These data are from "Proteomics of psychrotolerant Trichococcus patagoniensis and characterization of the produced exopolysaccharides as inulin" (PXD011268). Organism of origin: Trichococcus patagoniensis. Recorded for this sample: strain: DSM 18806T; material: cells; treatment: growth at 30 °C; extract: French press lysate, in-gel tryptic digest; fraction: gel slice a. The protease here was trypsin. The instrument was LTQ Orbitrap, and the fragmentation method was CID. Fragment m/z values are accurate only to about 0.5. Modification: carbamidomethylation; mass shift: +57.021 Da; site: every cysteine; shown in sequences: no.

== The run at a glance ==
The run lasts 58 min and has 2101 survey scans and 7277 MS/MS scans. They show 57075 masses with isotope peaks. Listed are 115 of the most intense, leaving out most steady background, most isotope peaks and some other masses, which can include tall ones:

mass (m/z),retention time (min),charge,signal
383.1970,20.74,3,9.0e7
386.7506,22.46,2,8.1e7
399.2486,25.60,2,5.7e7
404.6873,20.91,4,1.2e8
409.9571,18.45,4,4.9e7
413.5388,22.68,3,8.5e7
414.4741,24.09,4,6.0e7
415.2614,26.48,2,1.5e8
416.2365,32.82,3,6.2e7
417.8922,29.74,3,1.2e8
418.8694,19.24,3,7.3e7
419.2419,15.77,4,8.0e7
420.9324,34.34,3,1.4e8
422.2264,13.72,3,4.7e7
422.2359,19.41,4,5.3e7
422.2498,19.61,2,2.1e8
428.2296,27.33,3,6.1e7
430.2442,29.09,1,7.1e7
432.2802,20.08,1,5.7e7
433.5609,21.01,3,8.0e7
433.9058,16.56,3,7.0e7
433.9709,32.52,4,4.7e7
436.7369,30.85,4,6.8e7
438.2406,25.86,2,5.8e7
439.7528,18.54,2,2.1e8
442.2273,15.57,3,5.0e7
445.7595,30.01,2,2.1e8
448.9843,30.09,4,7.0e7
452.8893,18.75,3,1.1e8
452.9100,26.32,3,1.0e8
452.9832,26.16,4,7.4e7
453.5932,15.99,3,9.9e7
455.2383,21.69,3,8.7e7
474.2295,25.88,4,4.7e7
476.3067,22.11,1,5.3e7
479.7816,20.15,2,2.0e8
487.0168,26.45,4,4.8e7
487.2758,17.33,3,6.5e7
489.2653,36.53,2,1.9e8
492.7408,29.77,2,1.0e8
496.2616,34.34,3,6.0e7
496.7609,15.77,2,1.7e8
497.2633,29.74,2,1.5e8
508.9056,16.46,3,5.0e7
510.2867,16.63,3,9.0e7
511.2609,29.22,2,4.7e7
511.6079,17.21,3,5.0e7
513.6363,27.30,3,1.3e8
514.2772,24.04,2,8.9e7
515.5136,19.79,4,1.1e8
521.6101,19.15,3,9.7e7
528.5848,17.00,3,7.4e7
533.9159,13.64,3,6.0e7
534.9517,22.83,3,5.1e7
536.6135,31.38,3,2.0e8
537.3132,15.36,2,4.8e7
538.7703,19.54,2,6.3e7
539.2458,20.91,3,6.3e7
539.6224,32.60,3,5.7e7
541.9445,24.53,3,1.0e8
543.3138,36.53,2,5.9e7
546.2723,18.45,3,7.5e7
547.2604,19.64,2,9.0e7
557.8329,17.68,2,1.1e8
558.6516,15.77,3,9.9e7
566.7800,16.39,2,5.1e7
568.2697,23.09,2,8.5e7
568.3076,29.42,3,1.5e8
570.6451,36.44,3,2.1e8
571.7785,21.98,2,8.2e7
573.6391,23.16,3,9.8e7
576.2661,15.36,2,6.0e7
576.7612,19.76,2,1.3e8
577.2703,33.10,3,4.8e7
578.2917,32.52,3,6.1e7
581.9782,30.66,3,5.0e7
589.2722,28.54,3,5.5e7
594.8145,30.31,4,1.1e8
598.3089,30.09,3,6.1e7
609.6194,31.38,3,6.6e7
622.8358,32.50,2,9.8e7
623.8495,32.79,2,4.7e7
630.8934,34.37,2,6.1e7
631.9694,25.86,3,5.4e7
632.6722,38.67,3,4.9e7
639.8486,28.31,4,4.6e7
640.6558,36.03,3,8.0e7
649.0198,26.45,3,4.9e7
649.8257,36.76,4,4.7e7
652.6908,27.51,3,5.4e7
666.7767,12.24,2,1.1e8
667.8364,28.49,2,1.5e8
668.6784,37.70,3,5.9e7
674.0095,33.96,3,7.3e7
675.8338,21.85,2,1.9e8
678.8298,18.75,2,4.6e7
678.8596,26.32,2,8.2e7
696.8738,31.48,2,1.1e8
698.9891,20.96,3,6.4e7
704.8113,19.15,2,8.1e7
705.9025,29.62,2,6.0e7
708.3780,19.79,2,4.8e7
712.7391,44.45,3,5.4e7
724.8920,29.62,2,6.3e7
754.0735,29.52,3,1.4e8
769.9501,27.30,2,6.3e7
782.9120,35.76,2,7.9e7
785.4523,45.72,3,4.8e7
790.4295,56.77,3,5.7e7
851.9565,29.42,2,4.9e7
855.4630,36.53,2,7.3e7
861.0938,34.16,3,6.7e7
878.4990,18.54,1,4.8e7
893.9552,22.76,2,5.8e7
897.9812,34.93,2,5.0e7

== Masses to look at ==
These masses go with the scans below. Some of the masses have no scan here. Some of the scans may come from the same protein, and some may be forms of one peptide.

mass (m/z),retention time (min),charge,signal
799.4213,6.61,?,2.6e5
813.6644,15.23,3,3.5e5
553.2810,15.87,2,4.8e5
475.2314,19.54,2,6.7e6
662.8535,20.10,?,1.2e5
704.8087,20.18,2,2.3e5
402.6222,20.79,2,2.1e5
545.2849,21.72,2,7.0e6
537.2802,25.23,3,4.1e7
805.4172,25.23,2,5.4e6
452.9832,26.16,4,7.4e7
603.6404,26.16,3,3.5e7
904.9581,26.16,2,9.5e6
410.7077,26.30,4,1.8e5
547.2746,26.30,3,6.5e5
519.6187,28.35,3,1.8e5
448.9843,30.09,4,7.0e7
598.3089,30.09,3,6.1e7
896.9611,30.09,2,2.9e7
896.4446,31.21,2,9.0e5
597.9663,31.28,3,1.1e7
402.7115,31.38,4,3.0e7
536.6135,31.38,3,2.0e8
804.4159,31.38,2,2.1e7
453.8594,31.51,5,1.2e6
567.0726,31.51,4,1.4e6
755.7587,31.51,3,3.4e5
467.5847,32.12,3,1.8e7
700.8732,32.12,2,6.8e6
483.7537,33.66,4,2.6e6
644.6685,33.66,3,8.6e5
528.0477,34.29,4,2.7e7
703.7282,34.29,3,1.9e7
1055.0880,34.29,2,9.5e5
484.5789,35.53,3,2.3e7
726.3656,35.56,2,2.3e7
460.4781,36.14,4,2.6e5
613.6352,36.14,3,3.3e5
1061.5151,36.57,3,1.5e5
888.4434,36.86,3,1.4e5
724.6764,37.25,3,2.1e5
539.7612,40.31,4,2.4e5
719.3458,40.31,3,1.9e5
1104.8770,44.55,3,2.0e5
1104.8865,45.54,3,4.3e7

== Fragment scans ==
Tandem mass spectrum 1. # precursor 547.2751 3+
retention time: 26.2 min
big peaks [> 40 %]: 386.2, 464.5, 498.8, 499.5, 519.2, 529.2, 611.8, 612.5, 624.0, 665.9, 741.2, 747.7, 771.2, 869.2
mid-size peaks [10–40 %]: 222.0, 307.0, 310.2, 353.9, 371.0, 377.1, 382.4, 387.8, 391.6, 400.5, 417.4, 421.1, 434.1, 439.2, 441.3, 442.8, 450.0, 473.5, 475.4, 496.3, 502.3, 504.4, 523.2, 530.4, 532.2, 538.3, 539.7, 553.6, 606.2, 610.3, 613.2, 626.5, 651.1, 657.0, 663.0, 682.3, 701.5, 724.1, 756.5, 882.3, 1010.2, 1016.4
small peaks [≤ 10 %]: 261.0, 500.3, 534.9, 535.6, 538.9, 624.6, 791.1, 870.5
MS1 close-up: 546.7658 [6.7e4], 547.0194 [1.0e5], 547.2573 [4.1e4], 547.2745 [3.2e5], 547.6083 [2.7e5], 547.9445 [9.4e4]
Rank 1: RNDLIEQFGKEM[Dioxidation]K
Estimated confidence: 90%
Protein: Aldehyde-alcohol dehydrogenase (C8U37_1337, A0A2T5I843)
Ions assigned: y2 (310.2), y3 (439.2), y5 (624.0), y6 (771.2), y7 2+ (450.0), b5 (612.5), b6 (741.2), b6 2+ (371.0), b7 (869.2), b8 (1016.4), b11 2+ (665.9), b12 2+ (747.7), y3-H2O (421.1), y6 2+ or b3 (386.2)

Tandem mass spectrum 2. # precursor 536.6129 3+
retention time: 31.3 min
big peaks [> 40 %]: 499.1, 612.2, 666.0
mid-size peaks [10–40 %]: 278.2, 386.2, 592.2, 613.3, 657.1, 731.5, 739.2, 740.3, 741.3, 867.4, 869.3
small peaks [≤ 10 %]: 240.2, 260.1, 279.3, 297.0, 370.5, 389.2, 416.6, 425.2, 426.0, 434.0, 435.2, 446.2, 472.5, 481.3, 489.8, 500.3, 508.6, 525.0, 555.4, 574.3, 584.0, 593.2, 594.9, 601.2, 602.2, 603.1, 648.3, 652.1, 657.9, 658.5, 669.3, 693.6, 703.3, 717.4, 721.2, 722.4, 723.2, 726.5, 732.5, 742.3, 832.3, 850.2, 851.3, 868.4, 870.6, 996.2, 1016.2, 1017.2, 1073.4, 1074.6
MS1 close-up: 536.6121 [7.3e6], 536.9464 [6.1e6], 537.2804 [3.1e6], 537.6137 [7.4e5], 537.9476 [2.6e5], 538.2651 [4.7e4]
Compared with scan 1, the neutral mass is about 31.99 Da lighter. Recurring here: scan 1's b6, b7, b8 and b11 2+. Moved by the same mass, divided by the ion's charge: scan 1's b12 2+ to 731.5, y2 to 278.2, y5 to 592.2, y6 to 739.2, y7 2+ to 434.0.
Rank 1: RNDLIEQFGKEMK
Estimated confidence: 99%
Protein: Aldehyde-alcohol dehydrogenase (C8U37_1337, A0A2T5I843)
Ions assigned: y2 (278.2), y5 (592.2), y6 (739.2), y7 (867.4), y7 2+ (434.0), y8 (996.2), y9 2+ (555.4), b3 (386.2), b6 (741.3), b7 (869.3), b7 2+ (435.2), b8 (1016.2), b8 2+ (508.6), b9 (1073.4), b10 2+ (601.2), b11 2+ (666.0), b12 2+ (731.5), y5-H2O (574.3), b4 or y8 2+ (499.1), b5 or y10 2+ (612.2), b11-H2O 2+ or b11-NH3 2+ (657.1), y5 isotope (593.2), b6 isotope (742.3), y7 isotope (868.4), b8 isotope (1017.2)

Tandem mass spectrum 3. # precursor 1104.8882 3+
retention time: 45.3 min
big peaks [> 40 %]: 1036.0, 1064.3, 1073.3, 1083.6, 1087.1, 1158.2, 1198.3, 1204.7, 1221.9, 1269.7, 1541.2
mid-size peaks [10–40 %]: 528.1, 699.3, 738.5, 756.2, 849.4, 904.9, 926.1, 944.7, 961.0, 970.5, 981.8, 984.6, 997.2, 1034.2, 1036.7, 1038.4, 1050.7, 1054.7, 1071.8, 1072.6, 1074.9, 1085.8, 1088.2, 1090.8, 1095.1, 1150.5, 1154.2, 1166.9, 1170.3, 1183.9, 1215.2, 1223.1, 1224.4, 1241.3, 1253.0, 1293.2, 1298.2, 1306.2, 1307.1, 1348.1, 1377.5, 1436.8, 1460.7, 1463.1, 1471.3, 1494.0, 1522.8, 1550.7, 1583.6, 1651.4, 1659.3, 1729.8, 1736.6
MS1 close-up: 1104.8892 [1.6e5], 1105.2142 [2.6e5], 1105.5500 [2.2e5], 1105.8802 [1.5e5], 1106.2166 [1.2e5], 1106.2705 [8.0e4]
Rank 1: VLINSPSSQAGIGDLYNNNIASLTLGCGSYGR with an M+1 precursor
Estimated confidence: 55%
Alternative assignments: VLINSPSSQAGIGDLYNN[Deamidated]NIASLTLGCGSYGR (prob. 15%); VLINSPSSQAGIGDLYNNN[Deamidated]IASLTLGCGSYGR (prob. 15%); something unlisted (prob. 15%)
Protein: Aldehyde-alcohol dehydrogenase (C8U37_1337, A0A2T5I843)
Ions assigned (first sequence): y6 (699.3), y7 (756.2), y9 (970.5), y10 (1083.6), y20 2+ (1073.3), y22 2+ (1158.2), y28 2+ (1436.8), y29 2+ (1494.0), y30 2+ (1550.7), b11 (1054.7), b17 (1729.8), b20 2+ (1036.0), b21 2+ (1071.8), b24 2+ (1221.9), b26 2+ (1307.1), b12-NH3 (1150.5), b25-H2O 2+ (1269.7), b26-H2O 2+ (1298.2), b30 2+ or y30-H2O 2+ (1541.2)

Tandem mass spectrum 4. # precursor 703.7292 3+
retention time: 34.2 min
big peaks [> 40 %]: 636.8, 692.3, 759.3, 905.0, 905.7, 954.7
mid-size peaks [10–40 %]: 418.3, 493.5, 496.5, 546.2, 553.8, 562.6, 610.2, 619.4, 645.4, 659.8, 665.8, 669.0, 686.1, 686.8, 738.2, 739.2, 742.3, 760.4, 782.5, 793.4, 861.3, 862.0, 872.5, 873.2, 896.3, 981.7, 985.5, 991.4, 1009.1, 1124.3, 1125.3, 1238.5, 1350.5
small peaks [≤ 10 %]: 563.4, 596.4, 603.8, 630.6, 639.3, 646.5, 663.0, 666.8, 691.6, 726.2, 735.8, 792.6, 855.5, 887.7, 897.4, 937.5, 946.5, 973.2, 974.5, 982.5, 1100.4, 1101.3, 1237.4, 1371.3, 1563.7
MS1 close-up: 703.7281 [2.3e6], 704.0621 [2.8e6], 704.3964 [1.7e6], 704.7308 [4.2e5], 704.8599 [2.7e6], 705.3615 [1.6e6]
Rank 1: NSVSHNVSALDLLNVKTVAK
Estimated confidence: 99%
Protein: Aldehyde-alcohol dehydrogenase (C8U37_1337, A0A2T5I843)
Ions assigned: y4 (418.3), y5 (546.2), y6 (645.4), y7 (759.3), y8 (872.5), y9 (985.5), y9 2+ (493.5), y10 (1100.4), y13 2+ (686.8), y14 2+ (735.8), y15 2+ (793.4), y16 2+ (861.3), y17 2+ (905.0), y17 3+ (603.8), y18 2+ (954.7), y18 3+ (636.8), y19 3+ (665.8), b6 (639.3), b7 (738.2), b9 (896.3), b11 2+ (562.6), b12 (1237.4), b12 2+ (619.4), b13 (1350.5), b15 (1563.7), b15 2+ (782.5), b18 2+ (946.5), y7-NH3 (742.3), y8-NH3 (855.5), b10-H2O (991.4), b11-H2O 2+ (553.8), b12-H2O 2+ (610.2), b18-H2O 2+ (937.5), y6 isotope (646.5), y7 isotope (760.4), b9 isotope (897.4)

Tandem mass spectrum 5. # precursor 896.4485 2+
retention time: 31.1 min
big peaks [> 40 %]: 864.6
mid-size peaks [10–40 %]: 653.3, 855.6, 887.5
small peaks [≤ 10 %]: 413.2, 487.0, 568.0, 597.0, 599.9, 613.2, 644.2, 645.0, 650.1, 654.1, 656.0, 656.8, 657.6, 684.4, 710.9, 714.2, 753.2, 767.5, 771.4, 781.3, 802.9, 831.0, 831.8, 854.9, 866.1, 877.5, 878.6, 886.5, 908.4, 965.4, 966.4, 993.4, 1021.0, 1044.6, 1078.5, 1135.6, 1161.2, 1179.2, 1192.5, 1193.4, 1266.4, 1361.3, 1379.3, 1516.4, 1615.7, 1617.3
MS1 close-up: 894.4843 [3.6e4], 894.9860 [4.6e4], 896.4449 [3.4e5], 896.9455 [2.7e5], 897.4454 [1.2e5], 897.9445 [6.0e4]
Rank 1: [Gln->pyro-Glu]-QM[Oxidation]LDLGGLGHSASLHTR
Estimated confidence: 99%
Protein: Aldehyde-alcohol dehydrogenase (C8U37_1337, A0A2T5I843)
Ions assigned: y3 (413.2), y5 (613.2), y6 (684.4), y7 (771.4), y8 (908.4), y9 (965.4), y11 (1135.6), y12 (1192.5), y12 2+ (597.0), y13 2+ (653.3), y14 2+ (710.9), b4 (487.0), b5 (599.9), b7 (714.2), b12 (1179.2), b13 (1266.4), b14 (1379.3), b15 (1516.4), y13-H2O 2+ (644.2), b9-H2O (866.1), p-H2O 2+ (887.5), y9 isotope (966.4), y12 isotope (1193.4)

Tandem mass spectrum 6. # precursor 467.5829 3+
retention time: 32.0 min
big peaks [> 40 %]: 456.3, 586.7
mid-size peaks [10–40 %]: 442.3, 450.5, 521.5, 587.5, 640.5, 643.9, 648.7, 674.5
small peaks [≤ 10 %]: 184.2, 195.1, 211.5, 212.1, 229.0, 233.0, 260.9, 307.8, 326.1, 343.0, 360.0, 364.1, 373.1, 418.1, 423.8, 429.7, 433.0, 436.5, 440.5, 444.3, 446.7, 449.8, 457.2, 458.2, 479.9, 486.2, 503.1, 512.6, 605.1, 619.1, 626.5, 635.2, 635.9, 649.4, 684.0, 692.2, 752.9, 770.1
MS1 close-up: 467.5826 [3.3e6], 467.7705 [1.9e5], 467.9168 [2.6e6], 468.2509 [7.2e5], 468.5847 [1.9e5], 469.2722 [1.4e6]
Rank 1: NNMQWIKLPEK
Estimated confidence: 99%
Protein: Aldehyde-alcohol dehydrogenase (C8U37_1337, A0A2T5I843)
Ions assigned: y3 (373.1), y4 (486.2), y5 2+ (307.8), y8 2+ (521.5), y9 2+ (586.7), y10 2+ (643.9), b2 (229.0), b3 (360.0), b3-NH3 (343.0), y10-NH3 2+ or y10-H2O 2+ (635.2)

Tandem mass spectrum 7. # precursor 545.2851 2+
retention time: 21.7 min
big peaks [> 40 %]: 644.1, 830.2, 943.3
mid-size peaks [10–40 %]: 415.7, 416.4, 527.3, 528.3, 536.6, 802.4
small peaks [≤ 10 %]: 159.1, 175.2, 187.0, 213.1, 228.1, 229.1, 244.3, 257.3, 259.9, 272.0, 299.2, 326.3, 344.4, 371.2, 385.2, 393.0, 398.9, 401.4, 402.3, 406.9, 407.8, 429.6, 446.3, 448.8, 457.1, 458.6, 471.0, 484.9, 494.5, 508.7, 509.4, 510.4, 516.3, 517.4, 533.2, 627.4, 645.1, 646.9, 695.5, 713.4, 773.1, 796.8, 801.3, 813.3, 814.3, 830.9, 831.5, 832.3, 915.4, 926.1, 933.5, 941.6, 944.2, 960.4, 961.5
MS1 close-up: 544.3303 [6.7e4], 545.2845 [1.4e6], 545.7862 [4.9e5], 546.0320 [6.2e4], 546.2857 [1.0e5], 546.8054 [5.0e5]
Rank 1: RNNMQWIK
Estimated confidence: 99%
Protein: Aldehyde-alcohol dehydrogenase (C8U37_1337, A0A2T5I843)
Ions assigned: y3 (446.3), y7 (933.5), b3 (385.2), b4 (516.3), b5 (644.1), b6 (830.2), b6 2+ (415.7), b7 (943.3), y6-H2O (801.3), b6-NH3 (813.3), y6-NH3 or a6 (802.4), a7 or y7-H2O (915.4), p-H2O 2+ (536.6), b5 isotope (645.1), b7 isotope (944.2)

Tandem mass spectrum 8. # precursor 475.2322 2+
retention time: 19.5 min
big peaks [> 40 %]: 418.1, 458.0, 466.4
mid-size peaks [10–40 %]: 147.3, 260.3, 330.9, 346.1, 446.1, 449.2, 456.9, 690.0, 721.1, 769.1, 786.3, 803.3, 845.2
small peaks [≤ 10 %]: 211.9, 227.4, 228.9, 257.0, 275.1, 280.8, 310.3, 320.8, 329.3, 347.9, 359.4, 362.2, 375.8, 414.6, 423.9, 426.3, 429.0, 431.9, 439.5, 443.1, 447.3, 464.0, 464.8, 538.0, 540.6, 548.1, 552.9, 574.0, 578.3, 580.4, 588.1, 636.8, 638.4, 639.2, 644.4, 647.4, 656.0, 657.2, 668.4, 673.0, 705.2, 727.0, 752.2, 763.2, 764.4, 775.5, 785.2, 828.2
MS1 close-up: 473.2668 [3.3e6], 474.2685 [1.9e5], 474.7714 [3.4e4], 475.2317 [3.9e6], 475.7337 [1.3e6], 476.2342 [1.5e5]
Against scan 7, the neutral mass is about 140.11 Da lighter. Recurring here: scan 7's y3. Shifted by that mass: that scan's b6 to 690.0 (b5 here), b7 to 803.3 (b6 here).
Rank 1: NNM[Oxidation]QWIK
Estimated confidence: 99%
Protein: Aldehyde-alcohol dehydrogenase (C8U37_1337, A0A2T5I843)
Ions assigned: y3 (446.1), y4 (574.0), y5 (721.1), y6 2+ (418.1), b2 (228.9), b5 (690.0), b6 (803.3), b2-NH3 (211.9), b5-NH3 (673.0), b6-H2O (785.2), a3 (347.9), p-H2O 2+ (466.4)

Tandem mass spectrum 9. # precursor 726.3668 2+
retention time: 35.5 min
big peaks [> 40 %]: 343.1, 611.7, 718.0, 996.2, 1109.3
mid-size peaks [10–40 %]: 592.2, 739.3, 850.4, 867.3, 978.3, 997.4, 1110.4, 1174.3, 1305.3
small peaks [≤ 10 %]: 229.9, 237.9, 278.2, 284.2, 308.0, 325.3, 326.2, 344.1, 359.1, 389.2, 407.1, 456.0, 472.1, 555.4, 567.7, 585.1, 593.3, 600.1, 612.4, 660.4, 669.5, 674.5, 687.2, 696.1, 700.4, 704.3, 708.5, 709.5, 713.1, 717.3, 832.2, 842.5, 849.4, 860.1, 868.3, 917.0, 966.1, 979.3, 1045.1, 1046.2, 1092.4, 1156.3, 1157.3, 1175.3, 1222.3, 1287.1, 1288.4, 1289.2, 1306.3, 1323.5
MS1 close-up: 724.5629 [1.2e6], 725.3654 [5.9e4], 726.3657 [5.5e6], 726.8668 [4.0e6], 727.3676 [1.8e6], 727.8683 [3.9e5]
Relative to scan 2, this peptide measures about 156.10 Da lighter. The peaks in common include scan 2's y2, y5, y6, y7 and y8. Moved by the same mass: scan 2's b3 to 229.9 (b2 here), b6 to 585.1 (b5 here), b7 to 713.1 (b6 here), b8 to 860.1 (b7 here).
Rank 1: NDLIEQFGKEMK
Estimated confidence: 99%
Protein: Aldehyde-alcohol dehydrogenase (C8U37_1337, A0A2T5I843)
Ions assigned: y2 (278.2), y3 (407.1), y5 (592.2), y6 (739.3), y7 (867.3), y8 (996.2), y9 (1109.3), y10 2+ (611.7), y11 2+ (669.5), b2 (229.9), b3 (343.1), b4 (456.0), b5 (585.1), b6 (713.1), b7 (860.1), b10 (1174.3), b11 (1305.3), y7-H2O (849.4), y7-NH3 (850.4), y8-H2O (978.3), y9-NH3 (1092.4), b6-NH3 (696.1), b11-NH3 (1288.4), p-H2O 2+ (717.3), y5 isotope (593.3), y7 isotope (868.3), y8 isotope (997.4), y9 isotope (1110.4), b10 isotope (1175.3), b11 isotope (1306.3)

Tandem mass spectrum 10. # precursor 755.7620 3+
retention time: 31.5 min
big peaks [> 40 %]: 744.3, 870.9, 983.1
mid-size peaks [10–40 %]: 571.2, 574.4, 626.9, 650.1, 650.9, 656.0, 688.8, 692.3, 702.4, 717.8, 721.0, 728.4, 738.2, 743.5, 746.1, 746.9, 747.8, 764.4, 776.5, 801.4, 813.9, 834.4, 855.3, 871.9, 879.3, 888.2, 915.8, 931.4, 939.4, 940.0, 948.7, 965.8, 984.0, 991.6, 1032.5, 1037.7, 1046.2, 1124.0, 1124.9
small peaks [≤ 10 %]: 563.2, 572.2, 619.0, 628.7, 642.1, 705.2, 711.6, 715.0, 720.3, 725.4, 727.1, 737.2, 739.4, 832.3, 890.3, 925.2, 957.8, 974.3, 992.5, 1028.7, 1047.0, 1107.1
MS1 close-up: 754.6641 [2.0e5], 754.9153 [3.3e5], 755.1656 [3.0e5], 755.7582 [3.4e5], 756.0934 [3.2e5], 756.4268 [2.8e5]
Compared with scan 4, this peptide measures about 156.10 Da heavier. The peaks in common include that scan's b7 and b12 2+. Shifted by that mass, divided by the ion's charge: scan 4's y4 to 574.4 (y5 here), y5 to 702.4 (y6 here), y6 to 801.4 (y7 here), y8 to 1028.7 (y9 here), y14 2+ to 813.9 (y15 2+ here).
Rank 1: NSVSHNVSALDLLNVKTVAKR
Estimated confidence: 99%
Protein: Aldehyde-alcohol dehydrogenase (C8U37_1337, A0A2T5I843)
Ions assigned: y5 (574.4), y6 (702.4), y7 (801.4), y9 (1028.7), y13 2+ (721.0), y14 2+ (764.4), y15 2+ (813.9), y16 2+ (870.9), y18 2+ (983.1), y19 2+ (1032.5), b7 (738.2), b12 2+ (619.0), b20 2+ (1046.2), b7 isotope (739.4)

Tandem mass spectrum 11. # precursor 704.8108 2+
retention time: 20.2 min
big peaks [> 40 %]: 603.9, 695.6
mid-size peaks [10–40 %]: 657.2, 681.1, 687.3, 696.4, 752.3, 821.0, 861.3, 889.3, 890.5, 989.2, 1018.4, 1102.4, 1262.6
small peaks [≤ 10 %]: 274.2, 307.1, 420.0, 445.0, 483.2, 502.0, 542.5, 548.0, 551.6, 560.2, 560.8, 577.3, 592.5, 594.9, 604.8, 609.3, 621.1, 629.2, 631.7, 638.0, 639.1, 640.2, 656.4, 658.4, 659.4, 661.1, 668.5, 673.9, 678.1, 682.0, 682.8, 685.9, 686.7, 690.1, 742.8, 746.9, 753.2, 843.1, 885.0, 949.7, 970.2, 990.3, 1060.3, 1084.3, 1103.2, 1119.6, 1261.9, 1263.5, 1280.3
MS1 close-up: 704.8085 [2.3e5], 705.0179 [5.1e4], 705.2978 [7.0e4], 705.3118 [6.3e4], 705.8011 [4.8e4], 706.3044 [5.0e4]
Rank 1: SDSTEHGFQLCK
Estimated confidence: 99%
Protein: Aldehyde-alcohol dehydrogenase (C8U37_1337, A0A2T5I843)
Ions assigned: y2 (307.1), y3 (420.0), y6 (752.3), y7 (889.3), y8 (1018.4), y9 (1119.6), y9 2+ (560.2), y10 2+ (603.9), y11 2+ (661.1), b6 (657.2), b8 (861.3), b9 (989.2), b10 (1102.4), b11 (1262.6), y10-H2O 2+ (594.9), b6-H2O (639.1), b10-H2O (1084.3), a6 (629.2), p-H2O 2+ (695.6), y6 isotope (753.2), y7 isotope (890.5), b9 isotope (990.3), b11 isotope (1263.5)

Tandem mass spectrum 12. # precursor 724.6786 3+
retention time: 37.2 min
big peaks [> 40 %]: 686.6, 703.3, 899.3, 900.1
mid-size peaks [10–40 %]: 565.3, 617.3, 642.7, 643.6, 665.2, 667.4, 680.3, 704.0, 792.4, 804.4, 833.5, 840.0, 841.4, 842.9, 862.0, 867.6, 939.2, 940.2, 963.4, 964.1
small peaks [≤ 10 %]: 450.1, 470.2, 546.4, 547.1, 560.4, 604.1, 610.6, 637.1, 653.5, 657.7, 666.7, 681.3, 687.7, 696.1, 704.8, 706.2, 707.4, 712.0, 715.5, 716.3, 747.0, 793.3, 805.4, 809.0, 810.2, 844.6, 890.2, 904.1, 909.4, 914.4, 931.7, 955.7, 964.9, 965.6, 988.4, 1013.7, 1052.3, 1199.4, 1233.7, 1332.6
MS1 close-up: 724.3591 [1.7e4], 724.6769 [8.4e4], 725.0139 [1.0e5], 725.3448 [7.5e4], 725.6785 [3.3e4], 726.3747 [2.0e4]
Rank 1: DMKDVERVFIVCDDGM[Oxidation]VK
Estimated confidence: 99%
Protein: Aldehyde-alcohol dehydrogenase (C8U37_1337, A0A2T5I843)
Ions assigned: y4 (450.1), y5 (565.3), y6 (680.3), y7 (840.0), y8 (939.2), y8 2+ (470.2), y9 (1052.3), y10 (1199.4), y13 2+ (792.4), y15 2+ (899.3), y16 2+ (963.4), y16 3+ (642.7), y17 3+ (686.6), b10 (1233.7), b10 2+ (617.3), b11 (1332.6), b11 2+ (666.7), b12 2+ (747.0), b13 2+ (804.4), b14 2+ (862.0), b16 2+ (964.1), y6 isotope (681.3), y8 isotope (940.2)

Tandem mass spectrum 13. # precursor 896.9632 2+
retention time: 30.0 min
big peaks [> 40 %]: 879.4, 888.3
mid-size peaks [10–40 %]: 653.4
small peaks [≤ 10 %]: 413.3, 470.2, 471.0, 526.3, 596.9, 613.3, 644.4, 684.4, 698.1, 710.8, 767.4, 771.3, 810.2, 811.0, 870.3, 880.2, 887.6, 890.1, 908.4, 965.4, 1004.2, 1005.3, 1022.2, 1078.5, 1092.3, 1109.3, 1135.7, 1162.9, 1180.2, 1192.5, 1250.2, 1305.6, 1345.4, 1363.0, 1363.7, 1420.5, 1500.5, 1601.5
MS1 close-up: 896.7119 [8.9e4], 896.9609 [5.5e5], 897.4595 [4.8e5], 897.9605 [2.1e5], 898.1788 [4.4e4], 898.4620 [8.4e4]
Relative to scan 5, this peptide measures about 1.03 Da heavier. Shared peaks include scan 5's y6, y7, y8, y9, y11, y12, y13 2+ and y14 2+.
Rank 1: QMLDLGGLGHSASLHTR
Estimated confidence: 99%
Protein: Aldehyde-alcohol dehydrogenase (C8U37_1337, A0A2T5I843)
Ions assigned: y3 (413.3), y4 (526.3), y5 (613.3), y6 (684.4), y7 (771.3), y8 (908.4), y9 (965.4), y10 (1078.5), y11 (1135.7), y12 (1192.5), y13 (1305.6), y13 2+ (653.4), y14 (1420.5), y14 2+ (710.8), y15 2+ (767.4), b10 (1022.2), b4-H2O (470.2), b7-NH3 (698.1), b10-NH3 (1005.3), b15-NH3 (1500.5), p-H2O 2+ (888.3)

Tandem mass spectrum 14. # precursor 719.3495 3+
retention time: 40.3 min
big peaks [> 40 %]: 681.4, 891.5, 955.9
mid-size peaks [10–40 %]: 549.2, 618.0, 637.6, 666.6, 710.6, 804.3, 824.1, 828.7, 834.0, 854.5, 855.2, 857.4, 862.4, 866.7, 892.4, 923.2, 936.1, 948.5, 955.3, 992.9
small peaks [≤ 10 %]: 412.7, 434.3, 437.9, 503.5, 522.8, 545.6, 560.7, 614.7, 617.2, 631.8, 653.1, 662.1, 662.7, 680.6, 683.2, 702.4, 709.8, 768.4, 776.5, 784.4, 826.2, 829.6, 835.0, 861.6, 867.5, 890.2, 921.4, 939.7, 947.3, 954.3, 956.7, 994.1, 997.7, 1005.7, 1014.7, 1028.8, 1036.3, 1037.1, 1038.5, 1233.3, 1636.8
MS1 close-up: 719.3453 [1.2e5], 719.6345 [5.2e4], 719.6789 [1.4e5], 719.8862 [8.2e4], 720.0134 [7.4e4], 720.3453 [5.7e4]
Relative to scan 12, this peptide measures about 15.99 Da lighter. Recurring here: scan 12's b10 2+, b11 2+ and b13 2+. Shifted by that mass: scan 12's y4 to 434.3, y5 to 549.2, y7 to 824.1, y8 to 923.2, y9 to 1036.3.
Rank 1: DMKDVERVFIVCDDGMVK
Estimated confidence: 99%
Protein: Aldehyde-alcohol dehydrogenase (C8U37_1337, A0A2T5I843)
Ions assigned: y4 (434.3), y5 (549.2), y7 (824.1), y7 2+ (412.7), y8 (923.2), y9 (1036.3), y13 2+ (784.4), y14 2+ (834.0), y15 2+ (891.5), y17 3+ (681.4), b9 2+ (560.7), b10 2+ (617.2), b11 2+ (666.6), b13 2+ (804.3), b15 2+ (890.2), b17 2+ (1005.7), b7-NH3 (857.4), y16 3+ or b16 3+ (637.6), y16 2+ or b8-H2O (955.3), y9 isotope (1037.1)

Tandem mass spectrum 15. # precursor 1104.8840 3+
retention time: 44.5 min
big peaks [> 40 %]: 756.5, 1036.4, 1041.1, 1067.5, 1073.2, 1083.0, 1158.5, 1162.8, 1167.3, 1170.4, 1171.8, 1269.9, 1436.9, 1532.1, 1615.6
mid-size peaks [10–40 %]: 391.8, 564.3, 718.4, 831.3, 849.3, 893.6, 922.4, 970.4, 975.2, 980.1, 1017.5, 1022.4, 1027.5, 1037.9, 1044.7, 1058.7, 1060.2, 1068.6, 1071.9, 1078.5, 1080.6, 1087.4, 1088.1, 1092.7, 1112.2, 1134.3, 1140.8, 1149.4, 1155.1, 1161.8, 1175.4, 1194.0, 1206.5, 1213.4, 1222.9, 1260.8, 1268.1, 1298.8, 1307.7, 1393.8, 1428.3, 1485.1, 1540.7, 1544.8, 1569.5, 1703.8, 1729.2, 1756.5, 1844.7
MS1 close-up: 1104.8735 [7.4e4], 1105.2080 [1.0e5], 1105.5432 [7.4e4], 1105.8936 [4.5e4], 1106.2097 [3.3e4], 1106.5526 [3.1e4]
Rank 1: VLINSPSSQAGIGDLYNNN[Deamidated]IASLTLGCGSYGR
Estimated confidence: 50%
Alternative assignments: VLINSPSSQAGIGDLYNN[Deamidated]NIASLTLGCGSYGR (prob. 20%); VLINSPSSQAGIGDLYN[Deamidated]NNIASLTLGCGSYGR (prob. 20%); something unlisted (prob. 10%)
Protein: Aldehyde-alcohol dehydrogenase (C8U37_1337, A0A2T5I843)
Ions assigned (first sequence): y7 (756.5), y9 (970.4), y11 (1170.4), y16 2+ (849.3), y19 2+ (1044.7), y20 2+ (1073.2), y22 2+ (1158.5), y23 2+ (1194.0), y27 2+ (1393.8), y28 2+ (1436.9), b12 (1167.3), b16 (1615.6), b19 2+ (980.1), b21 2+ (1071.9), b23 2+ (1171.8), b24 2+ (1222.9), b26 2+ (1307.7), b31 2+ (1569.5), b13-H2O (1206.5), b20-H2O 2+ (1027.5), b26-H2O 2+ (1298.8), b30-H2O 2+ (1532.1), b20 2+ or b11-H2O (1036.4), b12-H2O or y22-H2O 2+ (1149.4)

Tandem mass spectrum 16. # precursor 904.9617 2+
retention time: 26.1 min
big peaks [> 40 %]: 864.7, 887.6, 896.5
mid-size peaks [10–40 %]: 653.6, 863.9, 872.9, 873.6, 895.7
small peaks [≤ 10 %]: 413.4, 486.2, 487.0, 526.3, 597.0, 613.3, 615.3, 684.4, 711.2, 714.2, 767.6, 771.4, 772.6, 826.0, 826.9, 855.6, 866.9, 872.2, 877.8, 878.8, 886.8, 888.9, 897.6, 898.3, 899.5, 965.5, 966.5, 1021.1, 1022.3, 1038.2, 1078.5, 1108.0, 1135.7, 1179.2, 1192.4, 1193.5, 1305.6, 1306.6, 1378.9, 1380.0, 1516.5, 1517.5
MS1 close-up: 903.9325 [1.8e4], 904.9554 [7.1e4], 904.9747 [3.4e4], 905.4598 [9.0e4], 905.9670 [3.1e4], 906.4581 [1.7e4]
Against scan 13, this peptide measures about 16.00 Da heavier. The peaks in common include scan 13's y5, y7, y9, y12, y13 and y13 2+.
Rank 1: QM[Oxidation]LDLGGLGHSASLHTR
Estimated confidence: 99%
Protein: Aldehyde-alcohol dehydrogenase (C8U37_1337, A0A2T5I843)
Ions assigned: y5 (613.3), y7 (771.4), y9 (965.5), y12 (1192.4), y13 (1305.6), y13 2+ (653.6), b4-H2O (486.2), b7-NH3 (714.2), b15-NH3 (1516.5), p-H2O 2+ (895.7), y9 isotope (966.5), y12 isotope (1193.5), y13 isotope (1306.6), b15-NH3 isotope (1517.5)

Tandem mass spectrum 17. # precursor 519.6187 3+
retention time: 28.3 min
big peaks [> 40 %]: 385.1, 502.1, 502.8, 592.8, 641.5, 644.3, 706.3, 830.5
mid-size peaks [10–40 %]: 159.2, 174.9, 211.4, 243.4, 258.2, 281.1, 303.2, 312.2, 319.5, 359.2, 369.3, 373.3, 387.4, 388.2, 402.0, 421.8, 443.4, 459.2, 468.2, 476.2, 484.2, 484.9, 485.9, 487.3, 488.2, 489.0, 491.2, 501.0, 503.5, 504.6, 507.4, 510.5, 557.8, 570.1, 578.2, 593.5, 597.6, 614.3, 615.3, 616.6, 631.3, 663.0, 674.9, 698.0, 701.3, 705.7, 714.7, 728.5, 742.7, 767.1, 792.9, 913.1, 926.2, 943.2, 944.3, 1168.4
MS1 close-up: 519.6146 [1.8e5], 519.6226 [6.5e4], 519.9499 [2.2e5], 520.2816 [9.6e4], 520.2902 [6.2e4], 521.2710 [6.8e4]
Relative to scan 7, this peptide measures about 467.28 Da heavier. The peaks in common include scan 7's b3, b5 and b6.
Rank 1: RNNMQWIKLPEK
Estimated confidence: 99%
Protein: Aldehyde-alcohol dehydrogenase (C8U37_1337, A0A2T5I843)
Ions assigned: y3 (373.3), y5 (614.3), y11 2+ (701.3), b3 (385.1), b5 (644.3), b6 (830.5), b9 2+ (592.8), b10 2+ (641.5), b11 2+ (706.3), Imm-W (159.2)

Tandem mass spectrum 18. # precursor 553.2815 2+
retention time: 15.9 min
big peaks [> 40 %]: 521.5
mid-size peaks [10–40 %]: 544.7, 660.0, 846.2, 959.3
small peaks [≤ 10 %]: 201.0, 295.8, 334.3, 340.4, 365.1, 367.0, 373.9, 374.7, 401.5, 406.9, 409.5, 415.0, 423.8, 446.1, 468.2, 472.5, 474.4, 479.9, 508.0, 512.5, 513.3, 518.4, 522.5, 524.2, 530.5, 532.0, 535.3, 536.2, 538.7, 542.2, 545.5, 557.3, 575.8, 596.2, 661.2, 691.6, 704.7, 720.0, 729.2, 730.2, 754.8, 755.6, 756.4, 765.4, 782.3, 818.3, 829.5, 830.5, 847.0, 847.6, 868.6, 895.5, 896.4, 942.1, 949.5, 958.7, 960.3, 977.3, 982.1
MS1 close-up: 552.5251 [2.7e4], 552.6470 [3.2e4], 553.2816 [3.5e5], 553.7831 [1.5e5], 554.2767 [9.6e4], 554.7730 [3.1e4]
Against scan 7, this peptide measures about 15.99 Da heavier. Shifted by that mass: scan 7's b4 to 532.0, b5 to 660.0, b6 to 846.2, b7 to 959.3.
Rank 1: RNNM[Oxidation]QWIK
Estimated confidence: 95%
Protein: Aldehyde-alcohol dehydrogenase (C8U37_1337, A0A2T5I843)
Ions assigned: b4 (532.0), b5 (660.0), b6 (846.2), b7 (959.3), b5 isotope (661.2), b6 isotope (847.0), b7 isotope (960.3)

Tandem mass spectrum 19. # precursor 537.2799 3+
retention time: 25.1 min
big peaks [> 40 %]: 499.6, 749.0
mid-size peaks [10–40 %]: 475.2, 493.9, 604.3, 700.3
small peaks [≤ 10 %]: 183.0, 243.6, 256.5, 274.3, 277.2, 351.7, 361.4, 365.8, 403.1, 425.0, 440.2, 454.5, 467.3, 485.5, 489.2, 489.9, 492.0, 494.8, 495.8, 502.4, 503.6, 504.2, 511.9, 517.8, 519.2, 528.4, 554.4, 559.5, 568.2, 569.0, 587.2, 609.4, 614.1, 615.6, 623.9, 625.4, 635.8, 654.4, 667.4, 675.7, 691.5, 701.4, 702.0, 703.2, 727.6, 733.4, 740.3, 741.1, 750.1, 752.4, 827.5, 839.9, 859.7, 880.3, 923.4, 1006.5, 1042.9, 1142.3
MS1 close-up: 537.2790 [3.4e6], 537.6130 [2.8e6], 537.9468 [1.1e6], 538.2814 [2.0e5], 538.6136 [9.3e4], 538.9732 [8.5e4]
Rank 1: LPEKVYFEENSVR
Estimated confidence: 99%
Protein: Aldehyde-alcohol dehydrogenase (C8U37_1337, A0A2T5I843)
Ions assigned: y2 (274.3), y4 (475.2), y5 (604.3), y6 (733.4), y7 (880.3), y10 2+ (635.8), y11 2+ (700.3), y12 2+ (749.0), y12 3+ (499.6), b6 2+ (365.8), b8 (1006.5), b8 2+ (503.6), b9 2+ (568.2), b10 2+ (625.4), y5-NH3 (587.2), y12-H2O 2+ or y12-NH3 2+ (740.3)

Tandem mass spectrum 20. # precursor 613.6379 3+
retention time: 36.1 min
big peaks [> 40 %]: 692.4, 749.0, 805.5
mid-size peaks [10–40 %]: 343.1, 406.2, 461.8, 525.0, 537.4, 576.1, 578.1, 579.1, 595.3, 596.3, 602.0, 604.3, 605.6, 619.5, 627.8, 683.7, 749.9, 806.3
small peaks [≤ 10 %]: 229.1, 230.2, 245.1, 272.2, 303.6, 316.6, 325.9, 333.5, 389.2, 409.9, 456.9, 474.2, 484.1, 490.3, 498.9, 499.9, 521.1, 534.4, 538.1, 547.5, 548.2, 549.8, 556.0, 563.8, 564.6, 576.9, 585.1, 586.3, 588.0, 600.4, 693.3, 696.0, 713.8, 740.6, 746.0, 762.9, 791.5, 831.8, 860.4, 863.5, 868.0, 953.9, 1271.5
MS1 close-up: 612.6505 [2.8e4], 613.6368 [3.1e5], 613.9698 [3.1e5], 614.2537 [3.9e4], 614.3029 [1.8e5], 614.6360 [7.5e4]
Compared with scan 9, this peptide measures about 387.17 Da heavier. The peaks in common include scan 9's b2, b3 and b7. Shifted by that mass, divided by the ion's charge: that scan's y10 2+ to 805.5 (y13 2+ here).
Rank 1: NDLIEQFGKEMKACR
Estimated confidence: 99%
Protein: Aldehyde-alcohol dehydrogenase (C8U37_1337, A0A2T5I843)
Ions assigned: y3 (406.2), y4 (534.4), y7 2+ (461.8), y8 2+ (490.3), y9 2+ (563.8), y10 2+ (627.8), y11 2+ (692.4), y12 2+ (749.0), y12 3+ (499.9), y13 2+ (805.5), y13 3+ (537.4), y14 3+ (576.1), b2 (230.2), b3 (343.1), b7 (860.4), b10 2+ (588.0), y3-NH3 (389.2)

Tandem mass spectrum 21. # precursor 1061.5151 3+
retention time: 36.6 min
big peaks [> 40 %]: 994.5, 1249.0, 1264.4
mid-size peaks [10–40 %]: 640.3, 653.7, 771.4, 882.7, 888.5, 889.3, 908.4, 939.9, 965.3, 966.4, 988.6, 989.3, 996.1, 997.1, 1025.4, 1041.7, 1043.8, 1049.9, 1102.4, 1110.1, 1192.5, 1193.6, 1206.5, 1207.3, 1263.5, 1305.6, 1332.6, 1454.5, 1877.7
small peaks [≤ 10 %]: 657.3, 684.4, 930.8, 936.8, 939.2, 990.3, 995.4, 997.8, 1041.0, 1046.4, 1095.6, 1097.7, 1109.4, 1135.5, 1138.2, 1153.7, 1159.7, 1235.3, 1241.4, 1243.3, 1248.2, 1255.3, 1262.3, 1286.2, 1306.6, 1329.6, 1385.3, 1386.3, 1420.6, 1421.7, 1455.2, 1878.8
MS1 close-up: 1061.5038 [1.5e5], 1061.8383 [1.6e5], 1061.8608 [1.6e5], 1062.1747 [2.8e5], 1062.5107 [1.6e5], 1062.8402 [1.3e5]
Compared with scan 13, the neutral mass is about 1389.61 Da heavier. Recurring here: that scan's y6, y7, y8, y9, y11, y12, y13 and y14.
Rank 1: SDSTEHGFQLCKQMLDLGGLGHSASLHTR
Estimated confidence: 99%
Protein: Aldehyde-alcohol dehydrogenase (C8U37_1337, A0A2T5I843)
Ions assigned: y6 (684.4), y7 (771.4), y8 (908.4), y9 (965.3), y11 (1135.5), y12 (1192.5), y13 (1305.6), y14 (1420.6), y19 2+ (1041.0), y20 2+ (1097.7), y22 2+ (1235.3), y23 2+ (1263.5), y24 2+ (1332.6), y27 3+ (994.5), b9 (989.3), b10 (1102.4), b11 (1262.3), b16 (1877.7), b16 2+ (939.2), b17 2+ (996.1), b20 2+ (1109.4), b21 2+ (1138.2), b22 2+ (1206.5), b25 2+ (1329.6), b27 2+ (1454.5), y9 isotope (966.4), b9 isotope (990.3), y12 isotope (1193.6), y13 isotope (1306.6), y14 isotope (1421.7), b16 isotope (1878.8)

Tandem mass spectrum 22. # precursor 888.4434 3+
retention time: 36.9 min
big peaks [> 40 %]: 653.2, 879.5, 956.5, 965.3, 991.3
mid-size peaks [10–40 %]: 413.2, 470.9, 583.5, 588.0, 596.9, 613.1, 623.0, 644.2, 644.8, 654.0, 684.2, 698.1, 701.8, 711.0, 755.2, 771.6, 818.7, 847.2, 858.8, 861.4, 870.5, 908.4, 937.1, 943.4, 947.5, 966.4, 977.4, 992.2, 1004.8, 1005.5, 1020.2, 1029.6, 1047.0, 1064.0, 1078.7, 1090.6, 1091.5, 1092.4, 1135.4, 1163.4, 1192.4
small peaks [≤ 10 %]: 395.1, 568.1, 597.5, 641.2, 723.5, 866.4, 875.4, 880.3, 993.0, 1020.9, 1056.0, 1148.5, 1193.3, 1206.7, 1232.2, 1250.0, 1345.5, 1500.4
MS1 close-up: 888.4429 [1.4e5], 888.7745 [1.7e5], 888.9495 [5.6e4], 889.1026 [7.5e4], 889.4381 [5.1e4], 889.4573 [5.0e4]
Relative to scan 21, the neutral mass is about 519.22 Da lighter. Shared peaks include that scan's y6, y7, y8, y9, y11 and y12.
Rank 1: HGFQLCKQMLDLGGLGHSASLHTR
Estimated confidence: 99%
Protein: Aldehyde-alcohol dehydrogenase (C8U37_1337, A0A2T5I843)
Ions assigned: y3 (413.2), y5 (613.1), y6 (684.2), y7 (771.6), y8 (908.4), y9 (965.3), y11 (1135.4), y12 (1192.4), y12 2+ (596.9), y13 2+ (653.2), y14 2+ (711.0), y18 3+ (641.2), y3-H2O (395.1), y9 isotope (966.4), y12 isotope (1193.3)

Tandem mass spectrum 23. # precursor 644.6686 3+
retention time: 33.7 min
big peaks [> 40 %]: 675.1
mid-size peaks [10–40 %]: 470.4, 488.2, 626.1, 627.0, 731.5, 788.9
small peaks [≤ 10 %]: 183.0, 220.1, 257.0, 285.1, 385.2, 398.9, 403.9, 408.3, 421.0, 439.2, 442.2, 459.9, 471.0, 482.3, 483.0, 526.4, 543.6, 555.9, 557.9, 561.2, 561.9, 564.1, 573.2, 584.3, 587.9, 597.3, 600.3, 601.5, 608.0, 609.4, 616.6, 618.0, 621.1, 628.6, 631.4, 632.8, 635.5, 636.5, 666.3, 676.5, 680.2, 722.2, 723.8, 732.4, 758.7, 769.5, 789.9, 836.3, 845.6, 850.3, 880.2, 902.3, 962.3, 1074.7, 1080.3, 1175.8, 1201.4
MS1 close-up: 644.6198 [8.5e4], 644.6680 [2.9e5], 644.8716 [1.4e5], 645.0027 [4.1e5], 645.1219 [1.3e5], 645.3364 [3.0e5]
Rank 1: [Gln->pyro-Glu]-QMLDLGGLGHSASLHTRR
Estimated confidence: 99%
Protein: Aldehyde-alcohol dehydrogenase (C8U37_1337, A0A2T5I843)
Ions assigned: y6 (769.5), y11 2+ (618.0), y13 2+ (675.1), y14 2+ (731.5), y14 3+ (488.2), y15 2+ (788.9), y15 3+ (526.4), y16 2+ (845.6), b4 (471.0), b5 (584.3), b13 2+ (626.1)

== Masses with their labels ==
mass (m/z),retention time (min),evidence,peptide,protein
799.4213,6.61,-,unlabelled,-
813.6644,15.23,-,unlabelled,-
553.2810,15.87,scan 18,RNNM[Oxidation]QWIK,Aldehyde-alcohol dehydrogenase (A0A2T5I843)
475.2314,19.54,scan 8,NNM[Oxidation]QWIK,Aldehyde-alcohol dehydrogenase (A0A2T5I843)
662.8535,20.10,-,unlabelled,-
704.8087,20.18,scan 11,SDSTEHGFQLCK,Aldehyde-alcohol dehydrogenase (A0A2T5I843)
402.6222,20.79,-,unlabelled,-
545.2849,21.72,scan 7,RNNMQWIK,Aldehyde-alcohol dehydrogenase (A0A2T5I843)
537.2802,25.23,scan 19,LPEKVYFEENSVR,Aldehyde-alcohol dehydrogenase (A0A2T5I843)
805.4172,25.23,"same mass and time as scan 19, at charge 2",LPEKVYFEENSVR,Aldehyde-alcohol dehydrogenase (A0A2T5I843)
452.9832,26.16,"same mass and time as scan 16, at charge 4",QM[Oxidation]LDLGGLGHSASLHTR,Aldehyde-alcohol dehydrogenase (A0A2T5I843)
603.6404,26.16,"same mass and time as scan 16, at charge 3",QM[Oxidation]LDLGGLGHSASLHTR,Aldehyde-alcohol dehydrogenase (A0A2T5I843)
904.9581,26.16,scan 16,QM[Oxidation]LDLGGLGHSASLHTR,Aldehyde-alcohol dehydrogenase (A0A2T5I843)
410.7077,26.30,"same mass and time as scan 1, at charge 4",RNDLIEQFGKEM[Dioxidation]K,Aldehyde-alcohol dehydrogenase (A0A2T5I843)
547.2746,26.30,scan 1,RNDLIEQFGKEM[Dioxidation]K,Aldehyde-alcohol dehydrogenase (A0A2T5I843)
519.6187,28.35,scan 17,RNNMQWIKLPEK,Aldehyde-alcohol dehydrogenase (A0A2T5I843)
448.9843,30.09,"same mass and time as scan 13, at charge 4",QMLDLGGLGHSASLHTR,Aldehyde-alcohol dehydrogenase (A0A2T5I843)
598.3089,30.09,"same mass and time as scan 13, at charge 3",QMLDLGGLGHSASLHTR,Aldehyde-alcohol dehydrogenase (A0A2T5I843)
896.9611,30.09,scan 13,QMLDLGGLGHSASLHTR,Aldehyde-alcohol dehydrogenase (A0A2T5I843)
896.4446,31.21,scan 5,[Gln->pyro-Glu]-QM[Oxidation]LDLGGLGHSASLHTR,Aldehyde-alcohol dehydrogenase (A0A2T5I843)
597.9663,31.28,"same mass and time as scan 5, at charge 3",[Gln->pyro-Glu]-QM[Oxidation]LDLGGLGHSASLHTR,Aldehyde-alcohol dehydrogenase (A0A2T5I843)
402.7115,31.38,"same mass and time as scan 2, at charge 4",RNDLIEQFGKEMK,Aldehyde-alcohol dehydrogenase (A0A2T5I843)
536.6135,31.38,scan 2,RNDLIEQFGKEMK,Aldehyde-alcohol dehydrogenase (A0A2T5I843)
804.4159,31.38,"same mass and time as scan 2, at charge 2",RNDLIEQFGKEMK,Aldehyde-alcohol dehydrogenase (A0A2T5I843)
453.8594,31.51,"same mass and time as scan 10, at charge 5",NSVSHNVSALDLLNVKTVAKR,Aldehyde-alcohol dehydrogenase (A0A2T5I843)
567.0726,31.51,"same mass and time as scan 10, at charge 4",NSVSHNVSALDLLNVKTVAKR,Aldehyde-alcohol dehydrogenase (A0A2T5I843)
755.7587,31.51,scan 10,NSVSHNVSALDLLNVKTVAKR,Aldehyde-alcohol dehydrogenase (A0A2T5I843)
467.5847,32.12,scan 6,NNMQWIKLPEK,Aldehyde-alcohol dehydrogenase (A0A2T5I843)
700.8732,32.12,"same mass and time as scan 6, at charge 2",NNMQWIKLPEK,Aldehyde-alcohol dehydrogenase (A0A2T5I843)
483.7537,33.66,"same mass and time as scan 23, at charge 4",[Gln->pyro-Glu]-QMLDLGGLGHSASLHTRR,Aldehyde-alcohol dehydrogenase (A0A2T5I843)
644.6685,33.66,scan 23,[Gln->pyro-Glu]-QMLDLGGLGHSASLHTRR,Aldehyde-alcohol dehydrogenase (A0A2T5I843)
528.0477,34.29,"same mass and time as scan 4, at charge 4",NSVSHNVSALDLLNVKTVAK,Aldehyde-alcohol dehydrogenase (A0A2T5I843)
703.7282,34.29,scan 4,NSVSHNVSALDLLNVKTVAK,Aldehyde-alcohol dehydrogenase (A0A2T5I843)
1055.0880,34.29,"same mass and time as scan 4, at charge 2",NSVSHNVSALDLLNVKTVAK,Aldehyde-alcohol dehydrogenase (A0A2T5I843)
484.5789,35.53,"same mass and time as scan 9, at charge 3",NDLIEQFGKEMK,Aldehyde-alcohol dehydrogenase (A0A2T5I843)
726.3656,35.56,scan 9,NDLIEQFGKEMK,Aldehyde-alcohol dehydrogenase (A0A2T5I843)
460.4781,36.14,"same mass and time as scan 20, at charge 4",NDLIEQFGKEMKACR,Aldehyde-alcohol dehydrogenase (A0A2T5I843)
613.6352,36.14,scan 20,NDLIEQFGKEMKACR,Aldehyde-alcohol dehydrogenase (A0A2T5I843)
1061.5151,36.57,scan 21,SDSTEHGFQLCKQMLDLGGLGHSASLHTR,Aldehyde-alcohol dehydrogenase (A0A2T5I843)
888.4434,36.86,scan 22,HGFQLCKQMLDLGGLGHSASLHTR,Aldehyde-alcohol dehydrogenase (A0A2T5I843)
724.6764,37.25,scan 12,DMKDVERVFIVCDDGM[Oxidation]VK,Aldehyde-alcohol dehydrogenase (A0A2T5I843)
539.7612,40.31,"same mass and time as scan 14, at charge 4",DMKDVERVFIVCDDGMVK,Aldehyde-alcohol dehydrogenase (A0A2T5I843)
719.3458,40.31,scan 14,DMKDVERVFIVCDDGMVK,Aldehyde-alcohol dehydrogenase (A0A2T5I843)
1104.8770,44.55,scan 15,VLINSPSSQAGIGDLYNNN[Deamidated]IASLTLGCGSYGR (site uncertain),Aldehyde-alcohol dehydrogenase (A0A2T5I843)
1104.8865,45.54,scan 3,VLINSPSSQAGIGDLYNNNIASLTLGCGSYGR with an M+1 precursor (modification uncertain),Aldehyde-alcohol dehydrogenase (A0A2T5I843)

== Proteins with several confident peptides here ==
- Scans 1, 2, 3, 4, 5, 6, 7, 8, 9, 10, 11, 12, 13, 14, 15, 16, 17, 18, 19, 20, 21, 22 and 23: 17 peptides of Aldehyde-alcohol dehydrogenase (C8U37_1337, A0A2T5I843). These scans cover residues 360-478 and 482-499 of its 867 residues.